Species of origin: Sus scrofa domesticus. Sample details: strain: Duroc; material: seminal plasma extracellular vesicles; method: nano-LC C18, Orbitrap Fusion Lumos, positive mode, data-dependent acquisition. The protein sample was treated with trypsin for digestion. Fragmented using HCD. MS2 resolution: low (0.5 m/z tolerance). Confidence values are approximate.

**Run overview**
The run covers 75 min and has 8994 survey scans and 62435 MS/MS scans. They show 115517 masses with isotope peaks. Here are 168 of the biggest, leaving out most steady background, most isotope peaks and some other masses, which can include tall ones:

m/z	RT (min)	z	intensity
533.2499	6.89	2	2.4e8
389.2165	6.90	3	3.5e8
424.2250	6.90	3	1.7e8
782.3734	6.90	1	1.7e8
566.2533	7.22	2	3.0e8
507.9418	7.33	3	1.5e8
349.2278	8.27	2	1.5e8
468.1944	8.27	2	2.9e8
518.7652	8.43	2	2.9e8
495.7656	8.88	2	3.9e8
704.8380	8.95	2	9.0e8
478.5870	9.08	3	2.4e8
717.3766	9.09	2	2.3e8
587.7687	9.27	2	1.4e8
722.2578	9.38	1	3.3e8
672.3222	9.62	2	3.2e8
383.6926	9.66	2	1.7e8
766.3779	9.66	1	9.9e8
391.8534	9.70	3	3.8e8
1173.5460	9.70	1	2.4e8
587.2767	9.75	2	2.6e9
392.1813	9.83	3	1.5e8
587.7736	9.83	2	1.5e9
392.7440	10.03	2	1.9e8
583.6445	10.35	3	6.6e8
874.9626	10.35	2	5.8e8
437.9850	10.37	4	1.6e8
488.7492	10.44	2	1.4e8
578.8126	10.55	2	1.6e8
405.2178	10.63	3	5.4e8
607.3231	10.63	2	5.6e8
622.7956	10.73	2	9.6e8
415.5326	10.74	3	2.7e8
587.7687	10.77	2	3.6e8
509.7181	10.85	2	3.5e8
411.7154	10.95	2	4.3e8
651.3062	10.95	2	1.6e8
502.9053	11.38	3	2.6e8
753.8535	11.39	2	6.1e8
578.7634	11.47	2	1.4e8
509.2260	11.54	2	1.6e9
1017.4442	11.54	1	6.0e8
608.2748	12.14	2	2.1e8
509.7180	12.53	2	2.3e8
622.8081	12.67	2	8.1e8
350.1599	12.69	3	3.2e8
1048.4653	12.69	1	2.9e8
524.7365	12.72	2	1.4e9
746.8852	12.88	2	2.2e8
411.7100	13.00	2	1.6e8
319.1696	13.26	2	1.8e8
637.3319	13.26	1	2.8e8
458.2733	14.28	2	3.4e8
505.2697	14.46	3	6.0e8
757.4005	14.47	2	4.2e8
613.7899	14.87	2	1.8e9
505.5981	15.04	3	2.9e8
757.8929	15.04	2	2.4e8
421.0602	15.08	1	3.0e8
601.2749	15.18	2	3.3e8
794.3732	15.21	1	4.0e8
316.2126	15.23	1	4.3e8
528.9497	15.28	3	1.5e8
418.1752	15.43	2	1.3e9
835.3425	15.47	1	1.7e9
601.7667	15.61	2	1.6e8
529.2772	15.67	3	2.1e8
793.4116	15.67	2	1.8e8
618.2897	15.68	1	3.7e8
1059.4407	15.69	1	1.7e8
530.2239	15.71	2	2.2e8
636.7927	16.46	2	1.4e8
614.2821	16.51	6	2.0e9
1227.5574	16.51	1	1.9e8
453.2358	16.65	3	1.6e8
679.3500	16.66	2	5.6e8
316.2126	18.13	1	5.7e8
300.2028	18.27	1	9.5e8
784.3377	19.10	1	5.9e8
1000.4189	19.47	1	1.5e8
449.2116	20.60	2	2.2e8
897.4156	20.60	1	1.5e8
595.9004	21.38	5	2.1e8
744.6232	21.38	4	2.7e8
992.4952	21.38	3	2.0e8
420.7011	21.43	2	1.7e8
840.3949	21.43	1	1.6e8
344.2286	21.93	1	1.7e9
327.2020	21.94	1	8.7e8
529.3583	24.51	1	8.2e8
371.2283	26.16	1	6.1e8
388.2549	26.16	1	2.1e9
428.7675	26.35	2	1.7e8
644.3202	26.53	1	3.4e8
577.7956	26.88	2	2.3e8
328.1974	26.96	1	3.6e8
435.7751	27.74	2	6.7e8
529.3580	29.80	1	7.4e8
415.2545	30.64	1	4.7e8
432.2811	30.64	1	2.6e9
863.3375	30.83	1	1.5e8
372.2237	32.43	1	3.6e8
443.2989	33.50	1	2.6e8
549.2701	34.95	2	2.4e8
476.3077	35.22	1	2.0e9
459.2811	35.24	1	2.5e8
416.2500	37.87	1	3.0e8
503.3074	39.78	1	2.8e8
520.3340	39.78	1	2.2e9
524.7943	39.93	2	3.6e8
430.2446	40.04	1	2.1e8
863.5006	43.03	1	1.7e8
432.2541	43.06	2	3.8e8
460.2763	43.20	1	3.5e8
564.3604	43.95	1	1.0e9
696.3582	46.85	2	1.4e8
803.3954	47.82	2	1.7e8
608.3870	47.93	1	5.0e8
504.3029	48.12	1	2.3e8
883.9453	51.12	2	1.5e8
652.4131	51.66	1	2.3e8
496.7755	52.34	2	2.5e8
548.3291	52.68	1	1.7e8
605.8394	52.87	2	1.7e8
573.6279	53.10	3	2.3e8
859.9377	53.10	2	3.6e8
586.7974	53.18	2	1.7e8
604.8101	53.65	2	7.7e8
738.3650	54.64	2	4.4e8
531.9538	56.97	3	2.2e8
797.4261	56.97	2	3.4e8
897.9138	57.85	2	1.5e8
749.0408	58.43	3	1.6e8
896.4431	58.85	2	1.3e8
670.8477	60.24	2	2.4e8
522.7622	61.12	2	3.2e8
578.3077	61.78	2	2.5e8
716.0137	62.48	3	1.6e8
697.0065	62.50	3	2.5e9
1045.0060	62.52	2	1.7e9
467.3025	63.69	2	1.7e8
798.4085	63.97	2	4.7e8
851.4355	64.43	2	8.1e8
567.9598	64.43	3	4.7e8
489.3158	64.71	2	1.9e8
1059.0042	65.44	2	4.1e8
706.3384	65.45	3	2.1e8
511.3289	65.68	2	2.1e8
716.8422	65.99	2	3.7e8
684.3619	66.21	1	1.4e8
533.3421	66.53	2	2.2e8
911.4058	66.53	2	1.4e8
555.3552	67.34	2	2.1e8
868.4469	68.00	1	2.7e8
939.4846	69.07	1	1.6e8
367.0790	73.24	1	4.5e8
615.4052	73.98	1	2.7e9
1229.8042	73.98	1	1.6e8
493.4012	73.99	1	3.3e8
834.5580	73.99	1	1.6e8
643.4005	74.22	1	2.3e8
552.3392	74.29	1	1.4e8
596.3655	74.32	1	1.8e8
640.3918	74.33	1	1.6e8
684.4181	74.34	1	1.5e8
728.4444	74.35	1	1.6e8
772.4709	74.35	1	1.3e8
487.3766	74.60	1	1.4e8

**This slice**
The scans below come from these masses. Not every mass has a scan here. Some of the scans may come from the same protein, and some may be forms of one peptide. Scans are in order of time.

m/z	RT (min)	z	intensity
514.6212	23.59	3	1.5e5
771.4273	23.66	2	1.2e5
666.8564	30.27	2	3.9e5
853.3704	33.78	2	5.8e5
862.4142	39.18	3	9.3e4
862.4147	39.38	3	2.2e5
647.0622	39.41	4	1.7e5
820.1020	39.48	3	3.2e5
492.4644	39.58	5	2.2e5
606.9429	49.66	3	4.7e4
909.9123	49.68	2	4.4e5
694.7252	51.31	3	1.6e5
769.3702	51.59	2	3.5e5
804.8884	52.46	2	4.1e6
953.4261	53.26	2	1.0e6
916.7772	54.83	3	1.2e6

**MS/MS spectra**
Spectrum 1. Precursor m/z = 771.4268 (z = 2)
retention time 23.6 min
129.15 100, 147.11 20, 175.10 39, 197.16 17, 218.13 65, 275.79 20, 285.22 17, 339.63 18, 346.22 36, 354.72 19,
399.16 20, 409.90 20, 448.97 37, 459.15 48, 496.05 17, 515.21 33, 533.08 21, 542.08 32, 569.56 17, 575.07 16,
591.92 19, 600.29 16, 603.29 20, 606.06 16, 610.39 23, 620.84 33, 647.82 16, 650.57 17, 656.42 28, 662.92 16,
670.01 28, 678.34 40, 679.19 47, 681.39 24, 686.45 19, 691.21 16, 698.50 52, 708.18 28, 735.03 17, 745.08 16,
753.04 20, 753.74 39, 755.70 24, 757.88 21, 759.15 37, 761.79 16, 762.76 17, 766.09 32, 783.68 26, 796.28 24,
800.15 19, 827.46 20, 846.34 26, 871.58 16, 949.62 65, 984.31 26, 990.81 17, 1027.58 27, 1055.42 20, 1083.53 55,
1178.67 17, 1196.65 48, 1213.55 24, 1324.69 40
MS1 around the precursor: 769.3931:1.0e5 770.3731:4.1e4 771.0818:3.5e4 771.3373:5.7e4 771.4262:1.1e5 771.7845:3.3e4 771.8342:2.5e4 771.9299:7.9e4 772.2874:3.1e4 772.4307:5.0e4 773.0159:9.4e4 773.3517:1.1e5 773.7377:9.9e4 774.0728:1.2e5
Candidate: ADDGRPFPQVIKAK
Probability: 99%
Could also be: none in contention
What each peak is:
129.15 y1-H2O
147.11 y1
218.13 y2
346.22 y3
459.15 y4
515.21 b5
620.84 y11++
662.92 b12++
678.34 y12++
686.45 y6
698.50 b13++
984.31 b9
1027.58 y9
1083.53 b10
1178.67 b11-H2O
1196.65 b11
1324.69 b12

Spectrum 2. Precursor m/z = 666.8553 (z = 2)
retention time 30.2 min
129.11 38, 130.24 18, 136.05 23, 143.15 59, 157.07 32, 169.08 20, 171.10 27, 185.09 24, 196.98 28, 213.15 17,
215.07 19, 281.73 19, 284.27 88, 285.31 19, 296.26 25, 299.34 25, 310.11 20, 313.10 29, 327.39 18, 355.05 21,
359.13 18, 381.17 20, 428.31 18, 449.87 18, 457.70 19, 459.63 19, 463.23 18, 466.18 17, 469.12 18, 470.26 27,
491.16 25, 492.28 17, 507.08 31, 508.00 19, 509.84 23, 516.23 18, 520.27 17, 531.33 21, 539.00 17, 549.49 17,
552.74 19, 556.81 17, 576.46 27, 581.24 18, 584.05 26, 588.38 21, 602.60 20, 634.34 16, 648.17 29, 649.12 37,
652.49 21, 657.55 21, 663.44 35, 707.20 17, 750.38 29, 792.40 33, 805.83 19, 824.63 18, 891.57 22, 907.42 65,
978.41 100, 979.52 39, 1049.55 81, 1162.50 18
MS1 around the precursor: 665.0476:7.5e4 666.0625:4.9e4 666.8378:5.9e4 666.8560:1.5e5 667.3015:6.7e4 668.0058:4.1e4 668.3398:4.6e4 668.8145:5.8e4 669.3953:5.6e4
Candidate: GILAADESTGSIAK
Probability: 95%
Could also be: none in contention
What each peak is:
129.11 y1-H2O
143.15 a2
171.10 b2
284.27 b3
576.46 y6
663.44 y7
792.40 y8
907.42 y9
978.41 y10
979.52 y10 M+1
1049.55 y11
1162.50 y12

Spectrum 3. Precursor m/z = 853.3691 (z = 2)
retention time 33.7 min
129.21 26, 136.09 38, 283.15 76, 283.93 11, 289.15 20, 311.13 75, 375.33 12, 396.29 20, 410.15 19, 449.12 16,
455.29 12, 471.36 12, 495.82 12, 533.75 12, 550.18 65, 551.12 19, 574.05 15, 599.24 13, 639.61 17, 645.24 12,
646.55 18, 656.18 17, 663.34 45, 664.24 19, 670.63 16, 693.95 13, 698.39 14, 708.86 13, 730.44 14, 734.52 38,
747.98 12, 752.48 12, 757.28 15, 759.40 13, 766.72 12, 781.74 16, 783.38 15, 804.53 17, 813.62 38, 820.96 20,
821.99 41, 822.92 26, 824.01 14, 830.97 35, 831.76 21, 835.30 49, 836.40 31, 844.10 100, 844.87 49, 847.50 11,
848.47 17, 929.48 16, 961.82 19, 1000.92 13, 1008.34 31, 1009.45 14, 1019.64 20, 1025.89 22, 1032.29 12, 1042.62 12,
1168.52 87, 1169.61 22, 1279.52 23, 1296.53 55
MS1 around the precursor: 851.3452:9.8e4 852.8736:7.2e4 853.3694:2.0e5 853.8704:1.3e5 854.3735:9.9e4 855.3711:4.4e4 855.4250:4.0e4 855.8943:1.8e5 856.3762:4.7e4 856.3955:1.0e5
Candidate: YFVQC(cam)C(cam)NAITC(cam)NR
Probability: 99%
Could also be: none in contention
What each peak is:
283.15 a2
289.15 y2
311.13 b2
410.15 b3
449.12 y3
550.18 y4
551.12 y4 M+1
645.24 y5-H2O
663.34 y5
664.24 y5 M+1
698.39 b5
734.52 y6
844.10 prec-H2O++
848.47 y7
1008.34 y8
1009.45 y8 M+1
1168.52 y9
1169.61 y9 M+1
1279.52 y10-NH3
1296.53 y10

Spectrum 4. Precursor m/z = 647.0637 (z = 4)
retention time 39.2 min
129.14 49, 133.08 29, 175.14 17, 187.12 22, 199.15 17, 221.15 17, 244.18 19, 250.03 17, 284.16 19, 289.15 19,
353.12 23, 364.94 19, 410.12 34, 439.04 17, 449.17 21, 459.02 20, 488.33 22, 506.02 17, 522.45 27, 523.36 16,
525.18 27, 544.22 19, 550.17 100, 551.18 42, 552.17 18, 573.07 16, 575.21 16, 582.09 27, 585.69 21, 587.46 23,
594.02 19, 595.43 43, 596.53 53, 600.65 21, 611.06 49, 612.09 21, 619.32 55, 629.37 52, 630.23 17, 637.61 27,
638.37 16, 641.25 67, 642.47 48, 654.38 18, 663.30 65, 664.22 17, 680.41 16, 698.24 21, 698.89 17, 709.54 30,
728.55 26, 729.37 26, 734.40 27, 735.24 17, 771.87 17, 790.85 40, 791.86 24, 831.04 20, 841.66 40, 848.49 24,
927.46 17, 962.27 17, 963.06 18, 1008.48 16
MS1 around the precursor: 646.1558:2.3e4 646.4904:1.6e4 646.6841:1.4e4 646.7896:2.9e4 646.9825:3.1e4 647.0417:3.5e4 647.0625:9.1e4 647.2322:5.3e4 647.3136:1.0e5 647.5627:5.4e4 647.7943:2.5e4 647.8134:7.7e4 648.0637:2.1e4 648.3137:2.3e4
Against scan 3, this peptide measures about 879.50 Da heavier. The peaks in common include that scan's y2, y3, y4, y5, y6, y7 and y8.
Candidate: KPPRSNSLYFVQC(cam)C(cam)NAITC(cam)NR
Probability: 99%
Could also be: none in contention
What each peak is:
175.14 y1
289.15 y2
449.17 y3
522.45 b9++
550.17 y4
551.18 y4 M+1
663.30 y5
664.22 y5 M+1
680.41 b6
698.24 y11++
709.54 b12++
734.40 y6
735.24 y6 M+1
771.87 y12++
848.49 y7
962.27 b16++
1008.48 y8

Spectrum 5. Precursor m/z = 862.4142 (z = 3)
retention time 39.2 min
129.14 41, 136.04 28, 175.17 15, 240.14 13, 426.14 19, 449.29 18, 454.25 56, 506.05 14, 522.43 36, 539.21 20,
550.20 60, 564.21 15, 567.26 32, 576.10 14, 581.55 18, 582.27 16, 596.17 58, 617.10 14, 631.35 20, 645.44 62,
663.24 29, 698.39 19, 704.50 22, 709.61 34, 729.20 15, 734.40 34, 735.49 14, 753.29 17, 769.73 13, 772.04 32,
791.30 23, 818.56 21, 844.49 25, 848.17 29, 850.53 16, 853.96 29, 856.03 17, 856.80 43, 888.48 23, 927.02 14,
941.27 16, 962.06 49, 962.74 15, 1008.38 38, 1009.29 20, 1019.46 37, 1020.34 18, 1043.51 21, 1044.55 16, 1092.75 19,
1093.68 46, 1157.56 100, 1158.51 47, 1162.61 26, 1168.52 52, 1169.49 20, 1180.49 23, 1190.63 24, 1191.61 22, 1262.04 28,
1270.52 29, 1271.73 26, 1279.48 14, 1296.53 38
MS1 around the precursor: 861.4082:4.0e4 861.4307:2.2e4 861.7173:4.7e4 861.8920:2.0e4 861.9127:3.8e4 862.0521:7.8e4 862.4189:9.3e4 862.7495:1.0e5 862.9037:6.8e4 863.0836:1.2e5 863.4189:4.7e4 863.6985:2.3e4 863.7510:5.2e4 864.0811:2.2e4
The same neutral mass as scan 4, at another charge and at about the same time. The peaks in common include scan 4's y3, y4, y5, y6, y7, y8, y11++ and y12++.
Candidate: KPPRSNSLYFVQC(cam)C(cam)NAITC(cam)NR
Probability: 99%
Could also be: none in contention
What each peak is:
136.04 Y immonium
175.17 y1
240.14 b4++
449.29 y3
522.43 b9++
550.20 y4
596.17 b10++
645.44 b11++
663.24 y5
698.39 y11++
709.61 b12++
734.40 y6
735.49 y6 M+1
772.04 y12++
844.49 y13-H2O++
848.17 y7
856.80 prec-H2O+++
962.06 b16++
1008.38 y8
1009.29 y8 M+1
1043.51 b9
1044.55 b9 M+1
1168.52 y9
1169.49 y9 M+1
1180.49 y19++
1190.63 b10
1191.61 b10 M+1
1279.48 y10-NH3
1296.53 y10

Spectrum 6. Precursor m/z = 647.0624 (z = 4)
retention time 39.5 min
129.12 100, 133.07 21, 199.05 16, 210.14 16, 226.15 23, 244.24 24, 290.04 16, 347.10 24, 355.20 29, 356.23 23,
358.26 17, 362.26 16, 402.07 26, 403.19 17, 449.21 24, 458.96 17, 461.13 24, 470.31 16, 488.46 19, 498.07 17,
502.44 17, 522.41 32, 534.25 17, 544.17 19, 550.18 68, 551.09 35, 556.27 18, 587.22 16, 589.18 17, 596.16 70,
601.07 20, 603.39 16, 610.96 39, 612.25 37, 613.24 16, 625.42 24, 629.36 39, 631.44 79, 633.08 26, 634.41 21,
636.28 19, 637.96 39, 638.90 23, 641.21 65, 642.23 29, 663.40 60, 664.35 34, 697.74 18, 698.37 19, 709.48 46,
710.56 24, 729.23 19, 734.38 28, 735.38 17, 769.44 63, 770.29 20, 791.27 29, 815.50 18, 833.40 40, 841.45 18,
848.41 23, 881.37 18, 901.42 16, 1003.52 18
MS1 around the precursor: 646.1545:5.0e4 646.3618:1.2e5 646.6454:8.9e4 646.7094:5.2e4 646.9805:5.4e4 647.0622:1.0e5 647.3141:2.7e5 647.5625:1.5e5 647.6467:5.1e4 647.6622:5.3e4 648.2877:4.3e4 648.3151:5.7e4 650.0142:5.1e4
The same neutral mass as scan 5, in a different charge state and at about the same time. Shared peaks include scan 5's b10++, b12++, y3, y4, y5, y6, y7 and y11++.
Candidate: KPPRSNSLYFVQC(cam)C(cam)NAITC(cam)NR
Probability: 90%
Could also be: none in contention
What each peak is:
226.15 b2
449.21 y3
522.41 b9++
550.18 y4
596.16 b10++
663.40 y5
664.35 y5 M+1
698.37 y11++
709.48 b12++
734.38 y6
735.38 y6 M+1
848.41 y7

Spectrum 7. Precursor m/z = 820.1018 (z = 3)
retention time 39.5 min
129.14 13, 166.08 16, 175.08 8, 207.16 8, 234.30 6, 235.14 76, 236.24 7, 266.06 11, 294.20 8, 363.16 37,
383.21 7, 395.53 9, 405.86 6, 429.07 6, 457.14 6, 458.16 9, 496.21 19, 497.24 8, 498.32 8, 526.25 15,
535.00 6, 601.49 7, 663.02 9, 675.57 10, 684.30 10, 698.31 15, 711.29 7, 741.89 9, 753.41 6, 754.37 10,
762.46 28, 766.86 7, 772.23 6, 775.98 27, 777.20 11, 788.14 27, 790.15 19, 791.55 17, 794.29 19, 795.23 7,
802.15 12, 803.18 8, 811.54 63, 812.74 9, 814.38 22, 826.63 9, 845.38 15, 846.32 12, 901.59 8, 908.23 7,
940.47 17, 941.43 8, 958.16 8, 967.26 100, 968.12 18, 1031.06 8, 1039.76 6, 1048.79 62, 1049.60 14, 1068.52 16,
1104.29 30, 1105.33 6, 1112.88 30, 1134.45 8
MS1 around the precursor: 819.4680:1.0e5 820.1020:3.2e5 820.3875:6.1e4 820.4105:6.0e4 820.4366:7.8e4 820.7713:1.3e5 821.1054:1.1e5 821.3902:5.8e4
Candidate: PHQYPALTPEQKKELSDIAHR
Probability: 99%
Could also be: none in contention
What each peak is:
175.08 y1
207.16 a2
235.14 b2
294.20 y2-H2O
363.16 b3
383.21 y3
496.21 y4
497.24 y4 M+1
526.25 b4
535.00 y9++
663.02 y11++
698.31 y6
766.86 y13-H2O++
775.98 y13++
811.54 y7
812.74 y7 M+1
814.38 prec-H2O+++
826.63 y14++
940.47 y8
941.43 y8 M+1
958.16 y17-H2O++
967.26 y17++
1048.79 y18++
1068.52 y9
1112.88 y19++
1134.45 b10

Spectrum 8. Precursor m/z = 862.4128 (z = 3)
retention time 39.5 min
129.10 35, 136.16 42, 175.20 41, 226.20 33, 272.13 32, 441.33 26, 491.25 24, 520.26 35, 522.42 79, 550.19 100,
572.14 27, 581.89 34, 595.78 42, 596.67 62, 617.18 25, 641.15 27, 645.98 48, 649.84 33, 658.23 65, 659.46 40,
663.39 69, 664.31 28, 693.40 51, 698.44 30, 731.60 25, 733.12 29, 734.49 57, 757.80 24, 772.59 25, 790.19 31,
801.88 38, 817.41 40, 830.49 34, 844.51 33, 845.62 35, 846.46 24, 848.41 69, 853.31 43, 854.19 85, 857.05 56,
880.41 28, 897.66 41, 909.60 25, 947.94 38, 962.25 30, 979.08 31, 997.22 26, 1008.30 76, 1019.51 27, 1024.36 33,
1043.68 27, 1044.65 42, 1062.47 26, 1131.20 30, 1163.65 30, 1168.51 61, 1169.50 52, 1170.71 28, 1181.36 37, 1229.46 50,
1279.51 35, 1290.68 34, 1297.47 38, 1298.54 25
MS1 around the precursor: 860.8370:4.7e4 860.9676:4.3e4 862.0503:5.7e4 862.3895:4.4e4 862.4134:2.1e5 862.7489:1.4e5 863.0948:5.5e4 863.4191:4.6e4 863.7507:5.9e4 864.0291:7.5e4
The same neutral mass as scan 6, in a different charge state and at about the same time. Recurring here: scan 6's b2, b9++, b10++, y4, y5, y6, y7 and y11++.
Candidate: KPPRSNSLYFVQC(cam)C(cam)NAITC(cam)NR
Probability: 99%
Could also be: none in contention
What each peak is:
136.16 Y immonium
175.20 y1
226.20 b2
522.42 b9++
550.19 y4
595.78 b10++
663.39 y5
664.31 y5 M+1
698.44 y11++
734.49 y6
848.41 y7
853.31 y13++
880.41 b8
962.25 b16++
1043.68 b9
1168.51 y9
1169.50 y9 M+1
1229.46 y20++

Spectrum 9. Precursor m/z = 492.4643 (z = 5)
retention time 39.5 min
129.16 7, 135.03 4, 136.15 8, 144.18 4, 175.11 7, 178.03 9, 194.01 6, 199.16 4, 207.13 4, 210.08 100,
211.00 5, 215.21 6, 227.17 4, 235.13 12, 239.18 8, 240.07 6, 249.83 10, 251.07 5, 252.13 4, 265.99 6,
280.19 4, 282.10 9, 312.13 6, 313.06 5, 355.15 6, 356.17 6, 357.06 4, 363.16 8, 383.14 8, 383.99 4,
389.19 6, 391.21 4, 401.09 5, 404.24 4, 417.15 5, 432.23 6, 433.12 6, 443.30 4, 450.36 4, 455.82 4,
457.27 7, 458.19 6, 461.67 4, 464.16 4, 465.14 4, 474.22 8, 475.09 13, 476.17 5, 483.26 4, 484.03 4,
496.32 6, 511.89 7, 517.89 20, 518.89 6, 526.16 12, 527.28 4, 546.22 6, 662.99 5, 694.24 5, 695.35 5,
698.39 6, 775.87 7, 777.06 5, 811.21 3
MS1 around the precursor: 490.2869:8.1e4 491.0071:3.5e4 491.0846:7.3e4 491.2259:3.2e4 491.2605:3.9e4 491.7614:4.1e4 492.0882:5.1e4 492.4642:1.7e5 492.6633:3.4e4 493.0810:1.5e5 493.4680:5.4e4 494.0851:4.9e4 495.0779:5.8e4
Same neutral mass as scan 7, at another charge and at about the same time. Shared peaks include scan 7's b2, b3, b4, y1, y3, y4, y6 and y13++.
Candidate: PHQYPALTPEQKKELSDIAHR
Probability: 99%
Could also be: none in contention
What each peak is:
136.15 Y immonium
175.11 y1
207.13 a2
235.13 b2
363.16 b3
383.14 y3
496.32 y4
517.89 y13+++
526.16 b4
527.28 b4 M+1
694.24 b6
698.39 y6
775.87 y13++

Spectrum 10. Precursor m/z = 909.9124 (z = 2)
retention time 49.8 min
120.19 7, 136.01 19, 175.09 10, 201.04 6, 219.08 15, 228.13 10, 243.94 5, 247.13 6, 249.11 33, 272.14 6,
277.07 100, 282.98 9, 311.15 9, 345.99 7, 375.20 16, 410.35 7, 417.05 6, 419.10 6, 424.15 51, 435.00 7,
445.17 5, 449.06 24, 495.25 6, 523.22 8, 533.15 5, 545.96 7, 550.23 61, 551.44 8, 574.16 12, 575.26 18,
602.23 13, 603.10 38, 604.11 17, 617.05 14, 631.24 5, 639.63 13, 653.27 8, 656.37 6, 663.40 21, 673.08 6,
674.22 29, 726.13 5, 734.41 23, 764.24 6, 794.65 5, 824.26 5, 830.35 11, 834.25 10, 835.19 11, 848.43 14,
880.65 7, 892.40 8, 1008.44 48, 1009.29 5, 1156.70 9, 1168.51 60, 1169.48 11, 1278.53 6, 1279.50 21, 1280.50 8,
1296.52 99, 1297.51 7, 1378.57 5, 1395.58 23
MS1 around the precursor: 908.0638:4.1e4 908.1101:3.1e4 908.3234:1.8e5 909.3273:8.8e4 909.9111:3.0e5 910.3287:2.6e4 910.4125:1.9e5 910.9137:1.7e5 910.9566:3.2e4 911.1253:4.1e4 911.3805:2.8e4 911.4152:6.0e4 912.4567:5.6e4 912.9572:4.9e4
Compared with scan 3, the neutral mass is about 113.09 Da heavier. Shared peaks include scan 3's y3, y4, y5, y6, y7, y8, y9 and y10. Shifted by that mass: scan 3's b2 to 424.15 (b3 here), b3 to 523.22 (b4 here).
Candidate: LYFVQC(cam)C(cam)NAITC(cam)NR
Probability: 99%
Could also be: none in contention
What each peak is:
120.19 F immonium
136.01 Y immonium
175.09 y1
249.11 a2
272.14 y2-NH3
277.07 b2
424.15 b3
449.06 y3
495.25 a4
523.22 b4
533.15 y4-NH3
550.23 y4
663.40 y5
734.41 y6
830.35 y7-H2O
848.43 y7
1008.44 y8
1009.29 y8 M+1
1168.51 y9
1169.48 y9 M+1
1278.53 y10-H2O
1279.50 y10-NH3
1280.50 y10-NH3 M+1
1296.52 y10
1297.51 y10 M+1
1378.57 y11-NH3
1395.58 y11

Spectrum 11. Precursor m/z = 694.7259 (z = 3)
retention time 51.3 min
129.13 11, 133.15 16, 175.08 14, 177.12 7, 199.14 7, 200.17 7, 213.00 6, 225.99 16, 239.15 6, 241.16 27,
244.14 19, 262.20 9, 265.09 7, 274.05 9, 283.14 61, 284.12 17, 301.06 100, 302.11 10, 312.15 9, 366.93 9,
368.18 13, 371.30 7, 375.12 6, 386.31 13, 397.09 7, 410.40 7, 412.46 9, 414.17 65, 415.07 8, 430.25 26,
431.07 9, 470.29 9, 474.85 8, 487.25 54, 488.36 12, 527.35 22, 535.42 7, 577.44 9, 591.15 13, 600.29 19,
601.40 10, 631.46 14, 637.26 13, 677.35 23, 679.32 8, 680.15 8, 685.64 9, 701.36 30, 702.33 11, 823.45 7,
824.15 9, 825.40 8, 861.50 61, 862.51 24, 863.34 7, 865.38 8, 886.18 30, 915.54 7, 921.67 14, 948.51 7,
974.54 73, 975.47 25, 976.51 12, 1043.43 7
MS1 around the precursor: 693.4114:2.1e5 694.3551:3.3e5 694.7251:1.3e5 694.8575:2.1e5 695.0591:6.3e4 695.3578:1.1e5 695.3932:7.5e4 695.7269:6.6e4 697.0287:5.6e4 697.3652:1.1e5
Candidate: (fo)-IVAPGKGILAADESTGSIAKR
Probability: 35%
Could also be: none in contention
What each peak is:
175.08 y1
213.00 a2
241.16 b2
244.14 y4++
312.15 b3
366.93 y7++
410.40 y8++
470.29 y4-NH3
474.85 b10++ or y9++
487.25 y4
488.36 y4 M+1
591.15 y18+++
631.46 y6
886.18 y18++
921.67 y19++

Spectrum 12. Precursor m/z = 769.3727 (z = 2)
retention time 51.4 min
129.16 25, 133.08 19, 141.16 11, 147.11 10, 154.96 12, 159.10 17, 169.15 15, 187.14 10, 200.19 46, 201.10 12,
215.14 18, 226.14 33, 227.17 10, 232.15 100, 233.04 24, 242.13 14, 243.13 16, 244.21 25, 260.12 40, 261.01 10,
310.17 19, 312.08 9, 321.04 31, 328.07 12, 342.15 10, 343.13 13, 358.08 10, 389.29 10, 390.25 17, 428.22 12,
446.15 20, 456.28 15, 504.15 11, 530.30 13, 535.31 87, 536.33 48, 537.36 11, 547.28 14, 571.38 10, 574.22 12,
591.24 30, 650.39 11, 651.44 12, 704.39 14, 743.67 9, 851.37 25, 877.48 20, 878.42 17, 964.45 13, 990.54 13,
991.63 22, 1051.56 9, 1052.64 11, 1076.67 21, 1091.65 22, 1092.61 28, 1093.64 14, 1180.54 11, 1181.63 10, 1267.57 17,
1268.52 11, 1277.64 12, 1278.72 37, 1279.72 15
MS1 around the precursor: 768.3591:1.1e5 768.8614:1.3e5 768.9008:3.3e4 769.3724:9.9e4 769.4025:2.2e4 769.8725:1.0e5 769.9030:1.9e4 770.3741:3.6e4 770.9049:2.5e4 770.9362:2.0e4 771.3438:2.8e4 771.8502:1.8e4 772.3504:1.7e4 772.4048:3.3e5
Candidate: GAAASESLFISNHAY
Probability: 90%
Could also be: none in contention
What each peak is:
129.16 b2
200.19 b3
243.13 a4
358.08 b5
390.25 y3
504.15 y4
574.22 b7
591.24 y5
704.39 y6
851.37 y7
964.45 y8
1051.56 y9
1180.54 y10
1181.63 y10 M+1
1267.57 y11
1268.52 y11 M+1

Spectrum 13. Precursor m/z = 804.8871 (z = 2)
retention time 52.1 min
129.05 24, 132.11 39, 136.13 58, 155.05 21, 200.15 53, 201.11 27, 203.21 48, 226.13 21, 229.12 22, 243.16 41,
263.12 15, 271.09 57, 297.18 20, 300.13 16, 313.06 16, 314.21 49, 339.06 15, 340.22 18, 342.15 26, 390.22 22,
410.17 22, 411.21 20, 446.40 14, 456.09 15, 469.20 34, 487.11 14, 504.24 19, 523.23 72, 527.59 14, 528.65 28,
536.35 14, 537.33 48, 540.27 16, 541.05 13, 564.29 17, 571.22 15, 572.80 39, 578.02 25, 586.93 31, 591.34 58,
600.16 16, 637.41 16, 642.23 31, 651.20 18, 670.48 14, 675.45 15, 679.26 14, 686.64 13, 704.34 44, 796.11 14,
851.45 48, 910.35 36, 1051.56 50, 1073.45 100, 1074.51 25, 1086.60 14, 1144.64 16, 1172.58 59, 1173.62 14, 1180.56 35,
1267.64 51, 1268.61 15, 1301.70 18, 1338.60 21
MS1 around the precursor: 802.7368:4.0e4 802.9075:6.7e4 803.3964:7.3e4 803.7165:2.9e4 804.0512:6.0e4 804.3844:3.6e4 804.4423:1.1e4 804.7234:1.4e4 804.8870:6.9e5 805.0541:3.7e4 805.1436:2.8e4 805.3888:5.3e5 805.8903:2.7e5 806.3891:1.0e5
Against scan 12, this peptide measures about 71.03 Da heavier. The peaks in common include scan 12's y3, y4, y5, y6, y7, y9, y10 and y11. Moved by the same mass: scan 12's b2 to 200.15 (b3 here), b3 to 271.09 (b4 here).
Candidate: AGAAASESLFISNHAY
Probability: 99%
Could also be: none in contention
What each peak is:
129.05 b2
136.13 Y immonium
200.15 b3
243.16 a4
271.09 b4
314.21 a5
342.15 b5
390.22 y3
504.24 y4
540.27 b7-H2O
591.34 y5
704.34 y6
796.11 prec-H2O++
851.45 y7
1051.56 y9
1180.56 y10
1267.64 y11
1268.61 y11 M+1
1338.60 y12

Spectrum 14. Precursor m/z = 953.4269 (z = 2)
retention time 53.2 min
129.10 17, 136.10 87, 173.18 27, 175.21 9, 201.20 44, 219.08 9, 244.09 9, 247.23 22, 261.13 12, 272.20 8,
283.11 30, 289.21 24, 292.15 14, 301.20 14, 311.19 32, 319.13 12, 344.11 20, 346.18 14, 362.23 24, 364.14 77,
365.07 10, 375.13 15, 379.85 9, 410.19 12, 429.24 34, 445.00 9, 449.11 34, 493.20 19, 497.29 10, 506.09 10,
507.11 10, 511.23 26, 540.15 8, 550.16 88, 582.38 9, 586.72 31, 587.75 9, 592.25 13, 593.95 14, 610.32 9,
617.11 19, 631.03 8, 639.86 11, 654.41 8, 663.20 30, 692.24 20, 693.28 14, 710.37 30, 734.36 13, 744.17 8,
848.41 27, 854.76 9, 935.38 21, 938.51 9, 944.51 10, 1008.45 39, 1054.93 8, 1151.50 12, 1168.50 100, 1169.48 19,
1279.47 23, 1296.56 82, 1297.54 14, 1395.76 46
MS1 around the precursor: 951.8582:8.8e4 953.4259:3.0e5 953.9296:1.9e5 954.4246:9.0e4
Compared with scan 10, this peptide measures about 87.03 Da heavier. The peaks in common include that scan's y4, y5, y6, y7, y8, y9, y10 and y11. Moved by the same mass: that scan's b2 to 364.14 (b3 here), b3 to 511.23 (b4 here), b4 to 610.32 (b5 here).
Candidate: SLYFVQC(cam)C(cam)NAITC(cam)NR
Probability: 99%
Could also be: none in contention
What each peak is:
136.10 Y immonium
173.18 a2
175.21 y1
201.20 b2
272.20 y2-NH3
289.21 y2
346.18 b3-H2O
364.14 b3
365.07 b3 M+1
449.11 y3
493.20 b4-H2O
511.23 b4
550.16 y4
582.38 a5
592.25 b5-H2O
610.32 b5
663.20 y5
710.37 a6
734.36 y6
848.41 y7
944.51 prec-H2O++
1008.45 y8
1168.50 y9
1169.48 y9 M+1
1279.47 y10-NH3
1296.56 y10
1297.54 y10 M+1
1395.76 y11

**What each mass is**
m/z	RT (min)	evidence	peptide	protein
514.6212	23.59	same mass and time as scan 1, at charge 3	ADDGRPFPQVIKAK	ALDOA
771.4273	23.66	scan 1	ADDGRPFPQVIKAK	ALDOA
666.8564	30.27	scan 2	GILAADESTGSIAK	ALDOA
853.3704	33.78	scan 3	YFVQC(cam)C(cam)NAITC(cam)NR	UPAR/Ly6 domain-containing protein (A0A8D2C2K2)
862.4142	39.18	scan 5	KPPRSNSLYFVQC(cam)C(cam)NAITC(cam)NR	UPAR/Ly6 domain-containing protein (A0A8D2C2K2)
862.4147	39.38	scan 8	KPPRSNSLYFVQC(cam)C(cam)NAITC(cam)NR	UPAR/Ly6 domain-containing protein (A0A8D2C2K2)
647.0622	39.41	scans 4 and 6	KPPRSNSLYFVQC(cam)C(cam)NAITC(cam)NR	UPAR/Ly6 domain-containing protein (A0A8D2C2K2)
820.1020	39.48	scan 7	PHQYPALTPEQKKELSDIAHR	ALDOA
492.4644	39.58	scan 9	PHQYPALTPEQKKELSDIAHR	ALDOA
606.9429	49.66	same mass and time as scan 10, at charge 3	LYFVQC(cam)C(cam)NAITC(cam)NR	UPAR/Ly6 domain-containing protein (A0A8D2C2K2)
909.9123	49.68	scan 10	LYFVQC(cam)C(cam)NAITC(cam)NR	UPAR/Ly6 domain-containing protein (A0A8D2C2K2)
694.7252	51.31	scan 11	(fo)-IVAPGKGILAADESTGSIAKR (only a guess)	ALDOA, if the peptide is right
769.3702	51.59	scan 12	GAAASESLFISNHAY	ALDOA
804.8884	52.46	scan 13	AGAAASESLFISNHAY	ALDOA
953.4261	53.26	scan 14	SLYFVQC(cam)C(cam)NAITC(cam)NR	UPAR/Ly6 domain-containing protein (A0A8D2C2K2)
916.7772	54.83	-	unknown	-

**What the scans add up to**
- Scans 1, 2, 7, 9, 12 and 13: 5 peptides of Fructose-bisphosphate aldolase (ALDOA, A0A8D1HN75). These scans cover residues 174-194, 201-214, 260-273 and 521-536 of its 536 residues. Scan 11 may belong here too.
- Scans 3, 4, 5, 6, 8, 10 and 14: 4 peptides of UPAR/Ly6 domain-containing protein (A0A8D2C2K2). These scans cover residues 89-109 of its 154 residues.